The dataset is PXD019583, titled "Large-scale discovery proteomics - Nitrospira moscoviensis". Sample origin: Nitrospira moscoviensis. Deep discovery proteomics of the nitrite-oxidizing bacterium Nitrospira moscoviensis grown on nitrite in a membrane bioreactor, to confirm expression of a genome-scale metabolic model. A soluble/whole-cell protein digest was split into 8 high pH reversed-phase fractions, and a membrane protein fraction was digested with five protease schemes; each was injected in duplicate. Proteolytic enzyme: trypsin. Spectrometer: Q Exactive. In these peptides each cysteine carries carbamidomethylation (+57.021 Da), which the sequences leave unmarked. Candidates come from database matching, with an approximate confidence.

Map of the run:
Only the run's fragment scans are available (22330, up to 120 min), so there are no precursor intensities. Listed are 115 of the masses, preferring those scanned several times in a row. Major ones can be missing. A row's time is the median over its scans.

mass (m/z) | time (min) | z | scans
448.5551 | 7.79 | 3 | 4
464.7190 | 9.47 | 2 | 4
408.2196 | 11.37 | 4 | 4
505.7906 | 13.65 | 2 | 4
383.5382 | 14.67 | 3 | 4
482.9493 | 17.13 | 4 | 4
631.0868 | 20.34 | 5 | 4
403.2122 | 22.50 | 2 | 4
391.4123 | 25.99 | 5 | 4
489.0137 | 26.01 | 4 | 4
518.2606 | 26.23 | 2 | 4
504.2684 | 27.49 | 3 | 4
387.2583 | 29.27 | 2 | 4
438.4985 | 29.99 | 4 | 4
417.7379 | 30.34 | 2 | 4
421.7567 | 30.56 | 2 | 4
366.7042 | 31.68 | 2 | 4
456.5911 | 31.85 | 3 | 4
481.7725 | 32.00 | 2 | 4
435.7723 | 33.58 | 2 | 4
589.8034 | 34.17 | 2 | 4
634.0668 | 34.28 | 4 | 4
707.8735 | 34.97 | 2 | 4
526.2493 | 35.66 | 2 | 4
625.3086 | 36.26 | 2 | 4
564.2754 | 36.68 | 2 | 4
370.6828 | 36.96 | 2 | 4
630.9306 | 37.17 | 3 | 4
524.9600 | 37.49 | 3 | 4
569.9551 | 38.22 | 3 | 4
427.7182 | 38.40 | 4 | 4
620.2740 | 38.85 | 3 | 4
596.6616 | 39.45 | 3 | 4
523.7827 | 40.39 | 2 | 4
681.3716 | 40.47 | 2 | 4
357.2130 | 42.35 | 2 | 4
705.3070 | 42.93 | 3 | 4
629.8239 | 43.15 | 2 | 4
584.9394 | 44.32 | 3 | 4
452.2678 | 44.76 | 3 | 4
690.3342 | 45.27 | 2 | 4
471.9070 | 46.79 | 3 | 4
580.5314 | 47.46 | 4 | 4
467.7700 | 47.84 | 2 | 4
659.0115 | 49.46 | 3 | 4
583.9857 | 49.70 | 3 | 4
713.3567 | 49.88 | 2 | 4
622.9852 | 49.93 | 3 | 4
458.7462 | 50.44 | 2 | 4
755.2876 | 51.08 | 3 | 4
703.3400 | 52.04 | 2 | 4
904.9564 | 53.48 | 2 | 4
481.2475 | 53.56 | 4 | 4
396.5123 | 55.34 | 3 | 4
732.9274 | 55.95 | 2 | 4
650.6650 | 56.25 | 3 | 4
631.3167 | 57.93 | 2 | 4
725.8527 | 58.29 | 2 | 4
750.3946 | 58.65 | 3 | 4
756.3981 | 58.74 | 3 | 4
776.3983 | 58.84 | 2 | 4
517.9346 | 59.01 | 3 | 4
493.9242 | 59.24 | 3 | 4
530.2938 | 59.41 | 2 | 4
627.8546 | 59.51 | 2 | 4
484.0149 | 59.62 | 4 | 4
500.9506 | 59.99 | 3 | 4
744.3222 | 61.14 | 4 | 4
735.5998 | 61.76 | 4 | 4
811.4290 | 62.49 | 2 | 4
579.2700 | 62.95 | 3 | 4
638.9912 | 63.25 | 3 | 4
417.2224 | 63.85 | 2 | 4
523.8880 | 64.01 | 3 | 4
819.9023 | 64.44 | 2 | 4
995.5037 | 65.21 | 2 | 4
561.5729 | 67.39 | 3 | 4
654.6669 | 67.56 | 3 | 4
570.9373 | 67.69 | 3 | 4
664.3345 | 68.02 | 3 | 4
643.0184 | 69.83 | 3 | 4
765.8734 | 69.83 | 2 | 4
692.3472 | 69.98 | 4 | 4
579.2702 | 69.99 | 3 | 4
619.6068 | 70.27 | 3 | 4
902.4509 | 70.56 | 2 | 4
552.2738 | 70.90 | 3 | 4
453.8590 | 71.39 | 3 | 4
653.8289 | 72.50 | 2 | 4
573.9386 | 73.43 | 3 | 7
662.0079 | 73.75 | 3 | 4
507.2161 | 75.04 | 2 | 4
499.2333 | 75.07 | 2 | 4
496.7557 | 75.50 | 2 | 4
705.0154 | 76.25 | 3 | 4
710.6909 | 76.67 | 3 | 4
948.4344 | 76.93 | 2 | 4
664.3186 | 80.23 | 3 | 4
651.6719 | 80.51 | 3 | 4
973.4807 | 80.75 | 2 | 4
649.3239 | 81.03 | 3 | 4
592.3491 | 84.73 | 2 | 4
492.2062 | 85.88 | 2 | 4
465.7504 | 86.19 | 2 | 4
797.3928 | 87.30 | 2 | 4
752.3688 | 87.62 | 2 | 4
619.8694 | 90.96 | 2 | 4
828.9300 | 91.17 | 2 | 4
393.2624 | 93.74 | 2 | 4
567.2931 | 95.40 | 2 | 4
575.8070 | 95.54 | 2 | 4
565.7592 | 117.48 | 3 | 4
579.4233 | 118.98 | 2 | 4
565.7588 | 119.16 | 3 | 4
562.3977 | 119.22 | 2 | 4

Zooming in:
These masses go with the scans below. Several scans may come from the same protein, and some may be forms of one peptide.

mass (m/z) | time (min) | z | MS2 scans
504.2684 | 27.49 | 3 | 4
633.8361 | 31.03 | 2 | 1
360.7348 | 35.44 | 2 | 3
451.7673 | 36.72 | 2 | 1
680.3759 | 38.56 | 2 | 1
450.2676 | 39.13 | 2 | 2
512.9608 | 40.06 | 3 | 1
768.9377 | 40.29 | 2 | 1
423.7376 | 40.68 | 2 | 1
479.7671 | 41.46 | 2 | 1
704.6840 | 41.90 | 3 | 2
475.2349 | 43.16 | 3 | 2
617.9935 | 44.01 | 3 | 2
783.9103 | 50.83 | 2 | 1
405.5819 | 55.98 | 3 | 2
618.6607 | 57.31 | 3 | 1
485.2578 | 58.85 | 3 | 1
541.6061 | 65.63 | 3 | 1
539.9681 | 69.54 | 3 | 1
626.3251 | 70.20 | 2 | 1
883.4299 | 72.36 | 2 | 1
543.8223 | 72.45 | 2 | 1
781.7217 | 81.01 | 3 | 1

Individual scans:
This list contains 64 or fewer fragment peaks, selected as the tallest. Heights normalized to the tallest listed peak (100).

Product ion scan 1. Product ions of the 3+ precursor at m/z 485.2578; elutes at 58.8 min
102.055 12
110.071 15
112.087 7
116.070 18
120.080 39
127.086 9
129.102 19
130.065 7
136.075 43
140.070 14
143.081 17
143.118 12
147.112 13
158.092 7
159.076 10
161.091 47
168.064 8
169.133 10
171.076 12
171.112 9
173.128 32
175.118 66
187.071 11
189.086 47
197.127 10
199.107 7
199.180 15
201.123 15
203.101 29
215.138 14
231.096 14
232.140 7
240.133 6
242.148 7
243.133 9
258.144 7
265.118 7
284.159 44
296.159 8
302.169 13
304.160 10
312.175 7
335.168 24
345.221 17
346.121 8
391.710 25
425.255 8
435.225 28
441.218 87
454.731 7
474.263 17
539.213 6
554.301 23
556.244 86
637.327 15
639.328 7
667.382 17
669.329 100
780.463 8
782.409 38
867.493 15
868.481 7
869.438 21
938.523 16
Ion assignments: 102.055 immonium E, 110.071 immonium H, 112.087 immonium R-NH3, 158.092 y1-NH3, 175.118 y1, 203.101 a2, 231.096 b2, 312.175 y2, 346.121 b3, 425.255 y3, 554.301 y4, 667.382 y5, 780.463 y6, 867.493 y7, 938.523 y8
Assignment: TEDAVASLIEIHR
Confidence: high

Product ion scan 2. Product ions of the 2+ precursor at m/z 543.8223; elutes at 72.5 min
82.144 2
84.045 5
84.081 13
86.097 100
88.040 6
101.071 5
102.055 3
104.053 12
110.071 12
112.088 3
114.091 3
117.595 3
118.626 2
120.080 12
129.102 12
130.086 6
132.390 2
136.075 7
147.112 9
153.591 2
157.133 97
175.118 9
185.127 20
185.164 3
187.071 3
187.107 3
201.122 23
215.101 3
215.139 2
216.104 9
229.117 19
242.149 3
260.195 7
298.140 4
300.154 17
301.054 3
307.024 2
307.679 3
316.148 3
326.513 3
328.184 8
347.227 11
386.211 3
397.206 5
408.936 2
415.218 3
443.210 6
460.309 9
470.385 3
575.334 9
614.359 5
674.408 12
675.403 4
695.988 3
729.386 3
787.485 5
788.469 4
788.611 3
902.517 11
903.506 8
Ion assignments: 84.081 immonium K-NH3, 86.097 immonium L/I, 88.040 immonium D, 129.102 y1-H2O, 130.086 y1-NH3, 147.112 y1, 157.133 a2, 185.127 b2, 187.107 internal-VD-CO, 201.122 internal-LS, 215.101 internal-VD, 229.117 internal-ID, 260.195 y2, 298.140 internal-DLS-H2O, 300.154 b3, 316.148 internal-DLS, 328.184 internal-DIV, 347.227 y3, 415.218 internal-VDLS, 443.210 internal-DIVD, 460.309 y4, 575.334 y5, 674.408 y6, 787.485 y7, 902.517 y8
Assignment: AIDIVDLSLK
Confidence: high

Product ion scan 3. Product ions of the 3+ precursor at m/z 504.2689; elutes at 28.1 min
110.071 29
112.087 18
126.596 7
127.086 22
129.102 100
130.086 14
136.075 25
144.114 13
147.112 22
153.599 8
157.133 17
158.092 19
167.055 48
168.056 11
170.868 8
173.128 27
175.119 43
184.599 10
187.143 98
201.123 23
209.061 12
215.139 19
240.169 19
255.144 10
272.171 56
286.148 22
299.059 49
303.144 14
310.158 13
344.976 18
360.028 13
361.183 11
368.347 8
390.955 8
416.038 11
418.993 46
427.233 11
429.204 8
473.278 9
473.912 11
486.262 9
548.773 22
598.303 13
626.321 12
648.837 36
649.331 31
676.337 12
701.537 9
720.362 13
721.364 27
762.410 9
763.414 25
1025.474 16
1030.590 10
Ion assignments: 112.087 immonium R-NH3, 158.092 y1-NH3, 175.119 y1, 187.143 a2, 215.139 b2, 255.144 y2-NH3, 272.171 y2, 427.233 y7^2+, 548.773 y9^2+, 598.303 y10^2+, 626.321 y5, 648.837 y11^2+
Assignment: TLTVNEARPQEPR
Confidence: high

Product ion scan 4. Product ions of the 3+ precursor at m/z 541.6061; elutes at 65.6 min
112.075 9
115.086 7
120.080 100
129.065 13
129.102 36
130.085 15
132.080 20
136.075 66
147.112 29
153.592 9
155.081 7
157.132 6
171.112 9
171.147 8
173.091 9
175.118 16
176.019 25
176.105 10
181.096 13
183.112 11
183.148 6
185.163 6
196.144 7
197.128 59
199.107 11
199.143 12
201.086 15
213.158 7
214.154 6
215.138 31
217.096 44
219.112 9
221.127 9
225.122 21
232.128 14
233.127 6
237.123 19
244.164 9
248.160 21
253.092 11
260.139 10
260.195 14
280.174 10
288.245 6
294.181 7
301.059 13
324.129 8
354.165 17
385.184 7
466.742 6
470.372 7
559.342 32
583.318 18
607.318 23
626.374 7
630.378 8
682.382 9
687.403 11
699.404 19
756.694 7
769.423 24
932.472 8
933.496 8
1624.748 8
Ion assignments: 120.080 immonium F, 129.102 y1-H2O, 130.085 y1-NH3, 136.075 immonium Y, 147.112 y1, 215.138 a2, 225.122 b2-H2O, 260.195 y2, 324.129 internal-AHD, 354.165 b3-H2O, 466.742 y8^2+, 583.318 y5, 682.382 y6, 769.423 y7, 932.472 y8
Assignment: ELEAFTYSVAHDLK
Confidence: fairly high

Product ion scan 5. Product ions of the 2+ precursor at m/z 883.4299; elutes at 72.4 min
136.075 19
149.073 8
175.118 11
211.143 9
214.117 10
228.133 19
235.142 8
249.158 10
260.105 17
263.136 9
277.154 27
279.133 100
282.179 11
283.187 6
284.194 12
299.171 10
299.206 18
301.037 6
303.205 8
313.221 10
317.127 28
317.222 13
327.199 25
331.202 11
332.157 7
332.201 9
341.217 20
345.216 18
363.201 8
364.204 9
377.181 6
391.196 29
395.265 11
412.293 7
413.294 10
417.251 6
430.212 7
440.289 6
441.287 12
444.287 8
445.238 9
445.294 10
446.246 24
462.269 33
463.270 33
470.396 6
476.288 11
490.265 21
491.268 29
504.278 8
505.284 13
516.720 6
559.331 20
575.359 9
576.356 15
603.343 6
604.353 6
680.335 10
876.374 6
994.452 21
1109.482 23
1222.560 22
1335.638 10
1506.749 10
Ion assignments: 175.118 y1, 260.105 b2, 317.127 b3, 430.212 b4, 680.335 y5, 994.452 y8, 1109.482 y9, 1222.560 y10, 1335.638 y11
Assignment: MQGLLLDNAEFQTER isolated at M+1
Confidence: high

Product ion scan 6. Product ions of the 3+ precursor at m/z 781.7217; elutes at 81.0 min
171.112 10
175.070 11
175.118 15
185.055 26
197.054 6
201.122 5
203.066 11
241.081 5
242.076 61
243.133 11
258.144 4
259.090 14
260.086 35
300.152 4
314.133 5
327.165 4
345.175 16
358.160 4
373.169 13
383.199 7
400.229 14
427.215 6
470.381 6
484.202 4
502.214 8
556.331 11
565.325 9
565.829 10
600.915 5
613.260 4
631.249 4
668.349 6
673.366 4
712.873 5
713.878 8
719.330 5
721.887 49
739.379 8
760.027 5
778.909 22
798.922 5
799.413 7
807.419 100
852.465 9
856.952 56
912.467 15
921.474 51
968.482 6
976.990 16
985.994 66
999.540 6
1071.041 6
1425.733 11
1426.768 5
Ion assignments: 171.112 internal-GL, 175.070 a2, 175.118 y1, 185.055 b2-H2O, 203.066 b2, 241.081 internal-EE-H2O, 242.076 b3-H2O, 243.133 internal-LE, 258.144 internal-SGL, 259.090 internal-EE, 260.086 b3, 300.152 internal-GLE, 314.133 internal-PSE, 345.175 a4, 358.160 internal-EEV, 373.169 b4, 383.199 y3-NH3, 400.229 y3, 427.215 internal-PSEL, 484.202 b5-H2O, 502.214 b5, 556.331 y4, 565.325 y9^2+, 565.829 y9^2+ isotope, 631.249 b6, 668.349 y5-NH3, 673.366 y11^2+, 721.887 y12^2+, 739.379 y6-NH3, 778.909 y13^2+, 807.419 y14^2+, 852.465 y7-NH3, 856.952 y15^2+, 912.467 y16-H2O^2+, 921.474 y16^2+, 976.990 y17-H2O^2+, 985.994 y17^2+, 999.540 y8-NH3, 1071.041 y19^2+, 1425.733 y12-NH3
Assignment: DSGLEEVGNPSELFLAERPQR
Confidence: high

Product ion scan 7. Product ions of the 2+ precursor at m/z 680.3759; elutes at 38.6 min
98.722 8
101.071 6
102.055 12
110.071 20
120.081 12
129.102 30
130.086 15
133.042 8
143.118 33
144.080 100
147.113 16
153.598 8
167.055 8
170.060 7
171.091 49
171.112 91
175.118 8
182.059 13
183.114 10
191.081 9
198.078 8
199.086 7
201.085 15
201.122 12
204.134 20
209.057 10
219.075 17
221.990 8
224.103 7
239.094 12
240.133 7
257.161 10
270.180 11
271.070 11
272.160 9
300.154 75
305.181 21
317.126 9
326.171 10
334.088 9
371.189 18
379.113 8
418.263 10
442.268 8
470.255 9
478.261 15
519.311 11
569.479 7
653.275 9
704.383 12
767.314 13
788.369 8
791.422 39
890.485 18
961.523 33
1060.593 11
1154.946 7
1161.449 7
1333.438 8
Ion assignments: 101.071 immonium Q, 102.055 immonium E, 129.102 y1-H2O, 130.086 y1-NH3, 143.118 a2, 147.113 y1, 171.112 b2, 201.085 internal-AE, 204.134 y2, 270.180 internal-VAV, 272.160 a3, 300.154 b3, 305.181 y3, 371.189 internal-AEVA, 418.263 y4, 470.255 b5, 519.311 y5, 704.383 y7, 791.422 y8, 890.485 y9, 961.523 y10, 1060.593 y11
Assignment: VAEVAVSGQTLTGK
Confidence: high

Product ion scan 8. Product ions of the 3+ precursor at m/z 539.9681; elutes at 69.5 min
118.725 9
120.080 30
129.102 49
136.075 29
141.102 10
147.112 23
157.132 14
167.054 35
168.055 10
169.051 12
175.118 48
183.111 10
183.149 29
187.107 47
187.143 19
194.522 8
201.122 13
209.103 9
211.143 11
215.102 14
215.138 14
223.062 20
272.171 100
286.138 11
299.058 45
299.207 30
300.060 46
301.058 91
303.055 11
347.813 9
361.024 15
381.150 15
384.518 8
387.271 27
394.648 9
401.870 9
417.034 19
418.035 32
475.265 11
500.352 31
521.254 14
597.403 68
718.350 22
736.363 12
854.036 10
Ion assignments: 175.118 y1, 215.138 a2, 286.138 internal-GDI, 299.207 y5^2+, 381.150 internal-HAGD, 387.271 y3, 475.265 b4-H2O, 500.352 y4, 597.403 y5, 718.350 b7-H2O, 736.363 b7
Assignment: EILHAGDIGDPLVLR
Confidence: fairly high

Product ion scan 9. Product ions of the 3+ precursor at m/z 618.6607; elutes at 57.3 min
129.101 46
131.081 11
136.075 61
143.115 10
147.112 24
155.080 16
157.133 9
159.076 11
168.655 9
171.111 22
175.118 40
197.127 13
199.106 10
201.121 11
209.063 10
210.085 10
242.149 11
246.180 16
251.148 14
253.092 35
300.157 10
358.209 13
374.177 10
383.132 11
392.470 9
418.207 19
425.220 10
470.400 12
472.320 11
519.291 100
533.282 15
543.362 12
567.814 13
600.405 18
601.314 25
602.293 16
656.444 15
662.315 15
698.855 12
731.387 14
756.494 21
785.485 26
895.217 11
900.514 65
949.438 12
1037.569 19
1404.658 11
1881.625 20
Ion assignments: 129.101 y1-H2O, 136.075 immonium Y, 147.112 y1, 246.180 y2, 251.148 b2, 533.282 b5, 600.405 y6, 662.315 b6, 756.494 y8
Assignment: LHGPQEYDGTGVGLAIVK
Confidence: fairly high

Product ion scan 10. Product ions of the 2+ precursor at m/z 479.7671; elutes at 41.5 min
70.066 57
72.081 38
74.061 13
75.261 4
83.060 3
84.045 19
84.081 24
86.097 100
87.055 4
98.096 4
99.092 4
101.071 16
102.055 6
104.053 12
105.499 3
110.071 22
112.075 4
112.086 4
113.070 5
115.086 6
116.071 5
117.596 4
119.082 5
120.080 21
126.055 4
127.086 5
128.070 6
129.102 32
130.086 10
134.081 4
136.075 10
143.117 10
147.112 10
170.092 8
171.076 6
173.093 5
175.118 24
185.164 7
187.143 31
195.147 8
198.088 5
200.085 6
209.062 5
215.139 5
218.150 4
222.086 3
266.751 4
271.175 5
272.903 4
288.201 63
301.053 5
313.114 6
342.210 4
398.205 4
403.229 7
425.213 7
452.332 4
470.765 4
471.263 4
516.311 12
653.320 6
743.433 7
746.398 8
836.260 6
Ion assignments: 84.045 immonium Q-NH3, 86.097 immonium L/I, 101.071 a1, 112.086 immonium R-NH3, 175.118 y1, 198.088 b2-H2O, 271.175 y2-NH3, 288.201 y2, 313.114 b4-NH3, 403.229 y3, 425.213 b5-H2O, 470.765 prec-H2O^2+, 471.263 prec-H2O^2+ isotope, 516.311 y4, 653.320 b7-H2O, 743.433 y7
Assignment: QSGGILDIR
Confidence: high

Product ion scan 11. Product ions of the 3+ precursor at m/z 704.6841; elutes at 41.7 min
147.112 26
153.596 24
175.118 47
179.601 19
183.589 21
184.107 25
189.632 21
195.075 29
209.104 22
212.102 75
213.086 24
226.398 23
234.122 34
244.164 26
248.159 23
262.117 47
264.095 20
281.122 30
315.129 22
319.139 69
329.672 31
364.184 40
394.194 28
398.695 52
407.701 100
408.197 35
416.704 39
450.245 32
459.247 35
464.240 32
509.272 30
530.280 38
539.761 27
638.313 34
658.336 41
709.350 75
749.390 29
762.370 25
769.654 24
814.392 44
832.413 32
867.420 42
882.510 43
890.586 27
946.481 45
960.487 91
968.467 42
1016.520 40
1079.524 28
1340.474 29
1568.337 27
Ion assignments: 147.112 y1, 209.104 b2, 248.159 y2, 315.129 internal-AGAD, 329.672 b6^2+, 364.184 b7-H2O^2+, 407.701 b8-H2O^2+, 408.197 b8-NH3^2+, 416.704 b8^2+, 450.245 internal-HLAQ, 459.247 b4, 464.240 b9-H2O^2+, 530.280 b5, 539.761 y11-H2O^2+, 638.313 y6, 658.336 b6, 709.350 y7, 762.370 y8-H2O, 814.392 b8-H2O, 832.413 b8, 867.420 y9, 968.467 y10, 1016.520 b10
Assignment: HAHLAQSSLAQTSAAGADFTK
Confidence: high

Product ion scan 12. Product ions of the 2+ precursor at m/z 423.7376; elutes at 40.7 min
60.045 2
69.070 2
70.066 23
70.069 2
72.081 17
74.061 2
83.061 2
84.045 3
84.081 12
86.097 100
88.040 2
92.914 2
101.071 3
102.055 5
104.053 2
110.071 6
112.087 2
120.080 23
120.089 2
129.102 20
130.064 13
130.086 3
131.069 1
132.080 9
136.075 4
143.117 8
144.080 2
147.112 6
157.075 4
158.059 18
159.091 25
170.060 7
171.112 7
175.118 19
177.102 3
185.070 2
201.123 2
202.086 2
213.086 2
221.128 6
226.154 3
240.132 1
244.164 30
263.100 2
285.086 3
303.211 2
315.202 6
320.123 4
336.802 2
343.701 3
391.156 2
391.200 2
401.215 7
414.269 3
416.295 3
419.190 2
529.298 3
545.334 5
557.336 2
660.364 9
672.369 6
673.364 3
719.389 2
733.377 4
Ion assignments: 70.066 immonium P, 72.081 immonium V, 84.081 immonium K-NH3, 86.097 immonium L/I, 88.040 immonium D, 120.080 immonium F, 129.102 y1-H2O, 130.086 y1-NH3, 143.117 a2, 147.112 y1, 171.112 b2, 226.154 y2-H2O, 244.164 y2, 263.100 internal-FD, 315.202 y3, 320.123 internal-GFD, 414.269 y4, 419.190 internal-GFDV, 529.298 y5, 733.377 y7
Assignment: LGFDVAPK
Confidence: high

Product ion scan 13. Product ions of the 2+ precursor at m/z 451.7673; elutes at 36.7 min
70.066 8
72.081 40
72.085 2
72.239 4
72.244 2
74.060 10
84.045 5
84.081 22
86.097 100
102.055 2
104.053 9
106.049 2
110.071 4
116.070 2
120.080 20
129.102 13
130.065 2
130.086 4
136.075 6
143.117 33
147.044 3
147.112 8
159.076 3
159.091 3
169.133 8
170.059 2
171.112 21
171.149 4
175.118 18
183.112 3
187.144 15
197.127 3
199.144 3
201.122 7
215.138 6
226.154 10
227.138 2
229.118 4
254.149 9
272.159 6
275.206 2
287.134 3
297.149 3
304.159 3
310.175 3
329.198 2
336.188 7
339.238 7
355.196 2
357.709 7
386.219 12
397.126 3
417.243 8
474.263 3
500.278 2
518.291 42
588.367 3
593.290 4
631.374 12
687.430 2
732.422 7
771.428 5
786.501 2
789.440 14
Ion assignments: 74.060 immonium T, 84.045 immonium E-H2O, 86.097 immonium L/I, 102.055 immonium E, 143.117 a2, 159.076 internal-GT, 171.112 b2, 175.118 y1, 187.144 internal-TI-CO, 197.127 internal-TI-H2O, 215.138 internal-TI, 254.149 b3-H2O, 272.159 b3, 287.134 y2-NH3, 304.159 y2, 357.709 y6-H2O^2+, 386.219 y7-H2O^2+, 417.243 y3, 500.278 y4-H2O, 518.291 y4, 631.374 y5, 732.422 y6, 771.428 y7-H2O, 789.440 y7
Assignment: LGTITLER
Confidence: high

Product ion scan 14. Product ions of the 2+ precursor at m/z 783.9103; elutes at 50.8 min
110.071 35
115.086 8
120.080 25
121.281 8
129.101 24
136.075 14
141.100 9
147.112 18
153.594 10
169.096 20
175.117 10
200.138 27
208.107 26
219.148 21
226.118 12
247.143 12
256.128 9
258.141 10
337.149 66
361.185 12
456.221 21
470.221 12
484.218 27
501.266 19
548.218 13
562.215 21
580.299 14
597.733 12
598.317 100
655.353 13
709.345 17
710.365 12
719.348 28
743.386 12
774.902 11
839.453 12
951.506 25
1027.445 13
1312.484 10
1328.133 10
Ion assignments: 120.080 immonium F, 129.101 y1-H2O, 147.112 y1, 208.107 b2-H2O, 219.148 internal-FV-CO, 226.118 b2, 247.143 internal-FV, 258.141 y2-H2O, 337.149 b3-NH3, 484.218 b4-NH3, 501.266 y4, 580.299 y5-H2O, 598.317 y5, 709.345 y6-NH3, 710.365 b6-H2O, 774.902 prec-H2O^2+, 839.453 y7, 951.506 b8-H2O
Assignment: QPQFVQIQPPQEK
Confidence: fairly high

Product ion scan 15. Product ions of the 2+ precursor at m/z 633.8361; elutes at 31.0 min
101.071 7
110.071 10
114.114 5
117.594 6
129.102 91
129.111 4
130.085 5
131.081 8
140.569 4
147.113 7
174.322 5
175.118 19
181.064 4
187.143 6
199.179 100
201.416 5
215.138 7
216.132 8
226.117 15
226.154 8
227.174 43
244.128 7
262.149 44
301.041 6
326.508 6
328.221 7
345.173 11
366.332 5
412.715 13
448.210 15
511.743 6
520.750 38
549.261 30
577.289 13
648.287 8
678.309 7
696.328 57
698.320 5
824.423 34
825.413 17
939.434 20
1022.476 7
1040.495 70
Ion assignments: 175.118 y1, 187.143 internal-IT-CO, 199.179 a2, 215.138 internal-IT, 216.132 internal-DK-CO, 227.174 b2, 244.128 internal-DK, 262.149 y2, 328.221 b3, 345.173 internal-TDK, 412.715 y7^2+, 448.210 y4, 511.743 y9-H2O^2+, 520.750 y9^2+, 549.261 y5, 577.289 y10^2+, 678.309 y6-H2O, 696.328 y6, 824.423 y7, 939.434 y8, 1022.476 y9-H2O, 1040.495 y9
Assignment: IITDKFTGQ[Deamidated]SR
Confidence: high

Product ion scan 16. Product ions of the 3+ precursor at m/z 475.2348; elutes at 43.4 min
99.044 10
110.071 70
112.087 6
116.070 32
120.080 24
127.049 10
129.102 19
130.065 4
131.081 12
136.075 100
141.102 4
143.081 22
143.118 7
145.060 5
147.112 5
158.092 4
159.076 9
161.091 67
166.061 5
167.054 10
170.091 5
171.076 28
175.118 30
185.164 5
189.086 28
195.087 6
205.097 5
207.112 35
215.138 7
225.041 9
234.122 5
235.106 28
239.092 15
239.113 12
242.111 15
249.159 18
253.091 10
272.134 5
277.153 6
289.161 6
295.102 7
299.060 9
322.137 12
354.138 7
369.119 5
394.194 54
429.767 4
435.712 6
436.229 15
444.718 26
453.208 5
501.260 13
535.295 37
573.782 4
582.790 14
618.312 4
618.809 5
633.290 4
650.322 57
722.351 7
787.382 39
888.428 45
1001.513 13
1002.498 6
Ion assignments: 110.071 immonium H, 112.087 immonium R-NH3, 120.080 immonium F, 131.081 internal-SA-CO, 136.075 immonium Y, 158.092 y1-NH3, 159.076 internal-SA, 161.091 a2, 171.076 b2-H2O, 175.118 y1, 189.086 b2, 207.112 internal-AY-CO, 215.138 internal-LT, 235.106 internal-AY, 239.113 internal-TH, 242.111 b3-H2O, 249.159 internal-YL-CO, 253.091 internal-HD, 272.134 y2-NH3, 277.153 internal-YL, 289.161 y2, 322.137 internal-SAY, 354.138 internal-THD, 394.194 y6^2+, 435.712 y7-H2O^2+, 436.229 y3, 444.718 y7^2+, 453.208 internal-THDV, 501.260 y8^2+, 535.295 y4, 573.782 y9-H2O^2+, 582.790 y9^2+, 618.312 y10^2+, 618.809 y10^2+ isotope, 633.290 y5-NH3, 650.322 y5, 787.382 y6, 888.428 y7, 1001.513 y8
Assignment: TSAYLTHDVFNR
Confidence: high

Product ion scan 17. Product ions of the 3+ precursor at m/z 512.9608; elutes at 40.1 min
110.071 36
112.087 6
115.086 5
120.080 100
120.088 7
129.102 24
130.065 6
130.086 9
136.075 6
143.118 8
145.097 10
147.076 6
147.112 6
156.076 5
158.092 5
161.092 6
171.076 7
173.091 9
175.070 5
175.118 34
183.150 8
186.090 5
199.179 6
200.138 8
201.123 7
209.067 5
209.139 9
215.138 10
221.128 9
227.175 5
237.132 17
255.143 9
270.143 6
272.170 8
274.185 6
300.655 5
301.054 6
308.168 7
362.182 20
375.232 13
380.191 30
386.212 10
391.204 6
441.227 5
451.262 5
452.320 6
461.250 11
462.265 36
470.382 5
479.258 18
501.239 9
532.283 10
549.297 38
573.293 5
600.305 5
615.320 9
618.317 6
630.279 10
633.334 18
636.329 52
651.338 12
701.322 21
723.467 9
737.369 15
Ion assignments: 112.087 immonium R-NH3, 145.097 a2, 158.092 y1-NH3, 173.091 b2, 175.118 y1, 255.143 y2-NH3, 272.170 y2, 386.212 y3, 501.239 y4, 630.279 y5, 701.322 y6, 723.467 b7
Assignment: TAVKPILLAEDNPR
Confidence: high

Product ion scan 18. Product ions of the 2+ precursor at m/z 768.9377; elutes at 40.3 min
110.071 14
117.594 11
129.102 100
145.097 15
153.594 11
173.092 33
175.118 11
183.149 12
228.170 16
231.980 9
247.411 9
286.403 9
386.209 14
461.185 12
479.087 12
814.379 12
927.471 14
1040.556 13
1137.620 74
The same neutral mass as scan 17, in a different charge state and at about the same time. Recurring here: scan 17's b2, y1 and y3.
Ion assignments: 145.097 a2, 173.092 b2, 175.118 y1, 386.209 y3, 927.471 y8, 1040.556 y9, 1137.620 y10
Assignment: TAVKPILLAEDNPR
Confidence: fairly high

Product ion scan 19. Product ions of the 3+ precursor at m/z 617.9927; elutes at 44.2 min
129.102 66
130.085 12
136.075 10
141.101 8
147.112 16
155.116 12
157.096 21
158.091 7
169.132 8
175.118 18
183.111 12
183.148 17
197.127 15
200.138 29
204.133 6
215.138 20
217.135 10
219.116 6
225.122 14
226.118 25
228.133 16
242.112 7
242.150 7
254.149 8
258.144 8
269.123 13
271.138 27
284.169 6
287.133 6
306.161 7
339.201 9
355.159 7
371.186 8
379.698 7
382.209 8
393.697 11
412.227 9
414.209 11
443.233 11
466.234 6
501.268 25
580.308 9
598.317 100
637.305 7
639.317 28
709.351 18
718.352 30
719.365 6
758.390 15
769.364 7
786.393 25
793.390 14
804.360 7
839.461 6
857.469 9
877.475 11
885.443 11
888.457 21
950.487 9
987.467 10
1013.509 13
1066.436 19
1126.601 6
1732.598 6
Compared with scan 14, this peptide measures about 285.15 Da heavier. Recurring here: scan 14's y1, y4, y5 and y7.
Ion assignments: 129.102 y1-H2O, 130.085 y1-NH3, 147.112 y1, 258.144 y2-H2O, 269.123 b2-NH3, 339.201 internal-IQP, 355.159 internal-PQE, 393.697 b6^2+, 414.209 b3, 443.233 b7^2+, 501.268 y4, 580.308 y5-H2O, 598.317 y5, 639.317 b5, 709.351 y6-NH3, 758.390 a6, 769.364 b6-NH3, 786.393 b6, 839.461 y7, 885.443 b7, 950.487 y8-NH3, 1013.509 b8, 1126.601 b9
Assignment: ERQPQFVQIQPPQEK
Confidence: high

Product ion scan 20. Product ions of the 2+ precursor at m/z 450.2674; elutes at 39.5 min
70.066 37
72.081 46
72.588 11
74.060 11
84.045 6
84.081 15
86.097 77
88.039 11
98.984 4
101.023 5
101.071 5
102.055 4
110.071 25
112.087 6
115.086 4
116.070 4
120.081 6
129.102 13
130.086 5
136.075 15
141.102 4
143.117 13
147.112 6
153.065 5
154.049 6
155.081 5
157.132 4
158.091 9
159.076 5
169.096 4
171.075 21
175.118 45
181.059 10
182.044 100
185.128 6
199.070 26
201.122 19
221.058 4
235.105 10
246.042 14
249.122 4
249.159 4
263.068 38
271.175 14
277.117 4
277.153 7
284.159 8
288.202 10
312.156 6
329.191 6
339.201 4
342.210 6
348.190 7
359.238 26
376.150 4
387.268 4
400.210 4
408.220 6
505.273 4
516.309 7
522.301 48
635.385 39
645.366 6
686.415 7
Ion assignments: 72.081 immonium V, 84.045 immonium E-H2O, 86.097 immonium L/I, 102.055 immonium E, 112.087 immonium R-NH3, 158.091 y1-NH3, 175.118 y1, 271.175 y2-NH3, 288.202 y2, 387.268 y3, 516.309 y4, 686.415 y6
Assignment: VNGLEVLR
Confidence: high

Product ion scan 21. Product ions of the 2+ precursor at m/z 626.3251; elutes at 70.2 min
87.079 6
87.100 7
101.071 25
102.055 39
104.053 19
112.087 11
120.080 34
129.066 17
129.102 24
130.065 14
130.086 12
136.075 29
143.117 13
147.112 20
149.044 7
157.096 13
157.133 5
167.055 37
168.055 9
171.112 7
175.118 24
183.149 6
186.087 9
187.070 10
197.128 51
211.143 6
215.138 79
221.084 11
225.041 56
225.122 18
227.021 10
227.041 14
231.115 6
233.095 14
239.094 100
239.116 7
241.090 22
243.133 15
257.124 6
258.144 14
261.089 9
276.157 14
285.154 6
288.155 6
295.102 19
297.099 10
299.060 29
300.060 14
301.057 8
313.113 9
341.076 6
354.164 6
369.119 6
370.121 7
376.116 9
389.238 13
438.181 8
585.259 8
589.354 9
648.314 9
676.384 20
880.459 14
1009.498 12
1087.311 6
Ion assignments: 102.055 a1, 120.080 immonium F, 129.102 y1-H2O, 130.086 y1-NH3, 147.112 y1, 215.138 a2, 225.122 b2-H2O, 243.133 b2, 258.144 y2-H2O, 276.157 y2, 288.155 internal-SSL, 354.164 b3-H2O, 389.238 y3, 589.354 y5, 676.384 y6
Assignment: EIEGFSSLLEK
Confidence: high

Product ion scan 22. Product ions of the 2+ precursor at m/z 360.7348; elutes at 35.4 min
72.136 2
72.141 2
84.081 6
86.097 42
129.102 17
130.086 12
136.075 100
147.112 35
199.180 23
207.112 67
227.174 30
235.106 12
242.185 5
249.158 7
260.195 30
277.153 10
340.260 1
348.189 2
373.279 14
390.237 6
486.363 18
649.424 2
Ion assignments: no ion series assigned
Assignment: unidentified

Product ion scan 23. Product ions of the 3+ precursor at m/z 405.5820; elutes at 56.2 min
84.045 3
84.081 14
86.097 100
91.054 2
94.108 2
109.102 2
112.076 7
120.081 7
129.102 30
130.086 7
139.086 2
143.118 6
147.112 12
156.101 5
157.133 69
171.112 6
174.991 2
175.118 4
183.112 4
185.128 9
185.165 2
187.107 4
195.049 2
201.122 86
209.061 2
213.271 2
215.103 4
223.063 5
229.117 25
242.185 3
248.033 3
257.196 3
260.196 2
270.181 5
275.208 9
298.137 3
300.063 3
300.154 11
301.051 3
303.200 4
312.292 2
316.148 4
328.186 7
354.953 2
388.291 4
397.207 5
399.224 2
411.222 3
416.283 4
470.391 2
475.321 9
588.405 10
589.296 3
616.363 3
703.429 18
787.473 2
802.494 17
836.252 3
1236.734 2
Compared with scan 2, the neutral mass is about 128.09 Da heavier. Recurring here: scan 2's b2, b3 and y1. Moved by the same mass: scan 2's y2 to 388.291 (y3 here), y3 to 475.321 (y4 here), y4 to 588.405 (y5 here), y5 to 703.429 (y6 here), y6 to 802.494 (y7 here).
Ion assignments: 84.081 immonium K-NH3, 86.097 immonium L/I, 129.102 y1-H2O, 130.086 y1-NH3, 147.112 y1, 157.133 a2, 183.112 internal-LS-H2O, 185.128 b2, 187.107 internal-VD-CO, 201.122 internal-LS, 215.103 internal-VD, 229.117 internal-ID, 242.185 internal-LK, 257.196 y2-H2O, 275.208 y2, 298.137 internal-DLS-H2O, 300.154 b3, 316.148 internal-DLS, 328.186 internal-DIV, 388.291 y3, 475.321 y4, 588.405 y5, 703.429 y6, 802.494 y7
Assignment: AIDIVDLSLKK
Confidence: high

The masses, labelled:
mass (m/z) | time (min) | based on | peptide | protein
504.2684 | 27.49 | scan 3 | TLTVNEARPQEPR | rbpA
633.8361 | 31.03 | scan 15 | IITDKFTGQ[Deamidated]SR | rbpA
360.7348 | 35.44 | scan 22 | unlabelled | -
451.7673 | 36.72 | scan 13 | LGTITLER | ftsH
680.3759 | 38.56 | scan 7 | VAEVAVSGQTLTGK | ftsH
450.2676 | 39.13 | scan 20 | VNGLEVLR | Signal transduction response regulator, receiver domain (A0A0K2G6V8)
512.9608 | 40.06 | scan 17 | TAVKPILLAEDNPR | Signal transduction response regulator, receiver domain (A0A0K2G6V8)
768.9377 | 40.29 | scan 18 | TAVKPILLAEDNPR | Signal transduction response regulator, receiver domain (A0A0K2G6V8)
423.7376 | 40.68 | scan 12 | LGFDVAPK | gcvP
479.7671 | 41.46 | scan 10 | QSGGILDIR | histidine kinase (A0A0K2G6N9)
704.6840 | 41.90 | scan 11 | HAHLAQSSLAQTSAAGADFTK | Pentapeptide repeat protein (A0A0K2GGY8)
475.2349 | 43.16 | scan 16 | TSAYLTHDVFNR | gcvP
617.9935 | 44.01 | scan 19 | ERQPQFVQIQPPQEK | ftsH
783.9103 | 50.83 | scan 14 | QPQFVQIQPPQEK | ftsH
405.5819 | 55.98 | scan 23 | AIDIVDLSLKK | ispH
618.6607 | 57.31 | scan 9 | LHGPQEYDGTGVGLAIVK | histidine kinase (A0A0K2GAI2)
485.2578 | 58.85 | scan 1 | TEDAVASLIEIHR | histidine kinase (A0A0K2GAI2)
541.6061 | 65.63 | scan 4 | ELEAFTYSVAHDLK | histidine kinase (A0A0K2GAI2)
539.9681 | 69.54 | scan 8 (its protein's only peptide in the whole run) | EILHAGDIGDPLVLR | Phosphoesterase (A0A0K2GJ10) (rests on one peptide)
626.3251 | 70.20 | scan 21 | EIEGFSSLLEK | histidine kinase (A0A0K2GAI2)
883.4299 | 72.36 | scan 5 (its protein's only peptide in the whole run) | MQGLLLDNAEFQTER isolated at M+1 | Putative Zn-dependent peptidase, M16 family (A0A0K2GHZ8) (rests on one peptide)
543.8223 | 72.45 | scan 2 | AIDIVDLSLK | ispH
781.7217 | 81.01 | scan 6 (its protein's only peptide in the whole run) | DSGLEEVGNPSELFLAERPQR | radA (rests on one peptide)

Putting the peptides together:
- Scans 1, 4, 9 and 21: 4 peptides of histidine kinase (NITMOv2_1523, A0A0K2GAI2). These scans cover residues 177-189, 291-304, 309-319 and 466-483 of its 512 residues.
- Scans 2 and 23: 2 peptides of 4-hydroxy-3-methylbut-2-enyl diphosphate reductase (ispH, A0A0K2G964). These scans cover residues 18-28 of its 313 residues.
- Scans 3 and 15: 2 peptides of Putative RNA-binding protein RbpA (rbpA, A0A0K2GGK5). These scans cover residues 34-44 and 73-85 of its 99 residues.
- Scans 7, 13, 14 and 19: 4 peptides of ATP-dependent zinc metalloprotease FtsH (ftsH, A0A0K2GHB2). These scans cover residues 49-62 and 517-539 of its 601 residues.
- Scans 12 and 16: 2 peptides of Glycine dehydrogenase (decarboxylating) (gcvP, A0A0K2G6R6). These scans cover residues 380-387 and 472-483 of its 962 residues.
- Scans 17, 18 and 20: 2 peptides of Signal transduction response regulator, receiver domain (NITMOv2_0154, A0A0K2G6V8). These scans cover residues 2-15 and 72-79 of its 151 residues.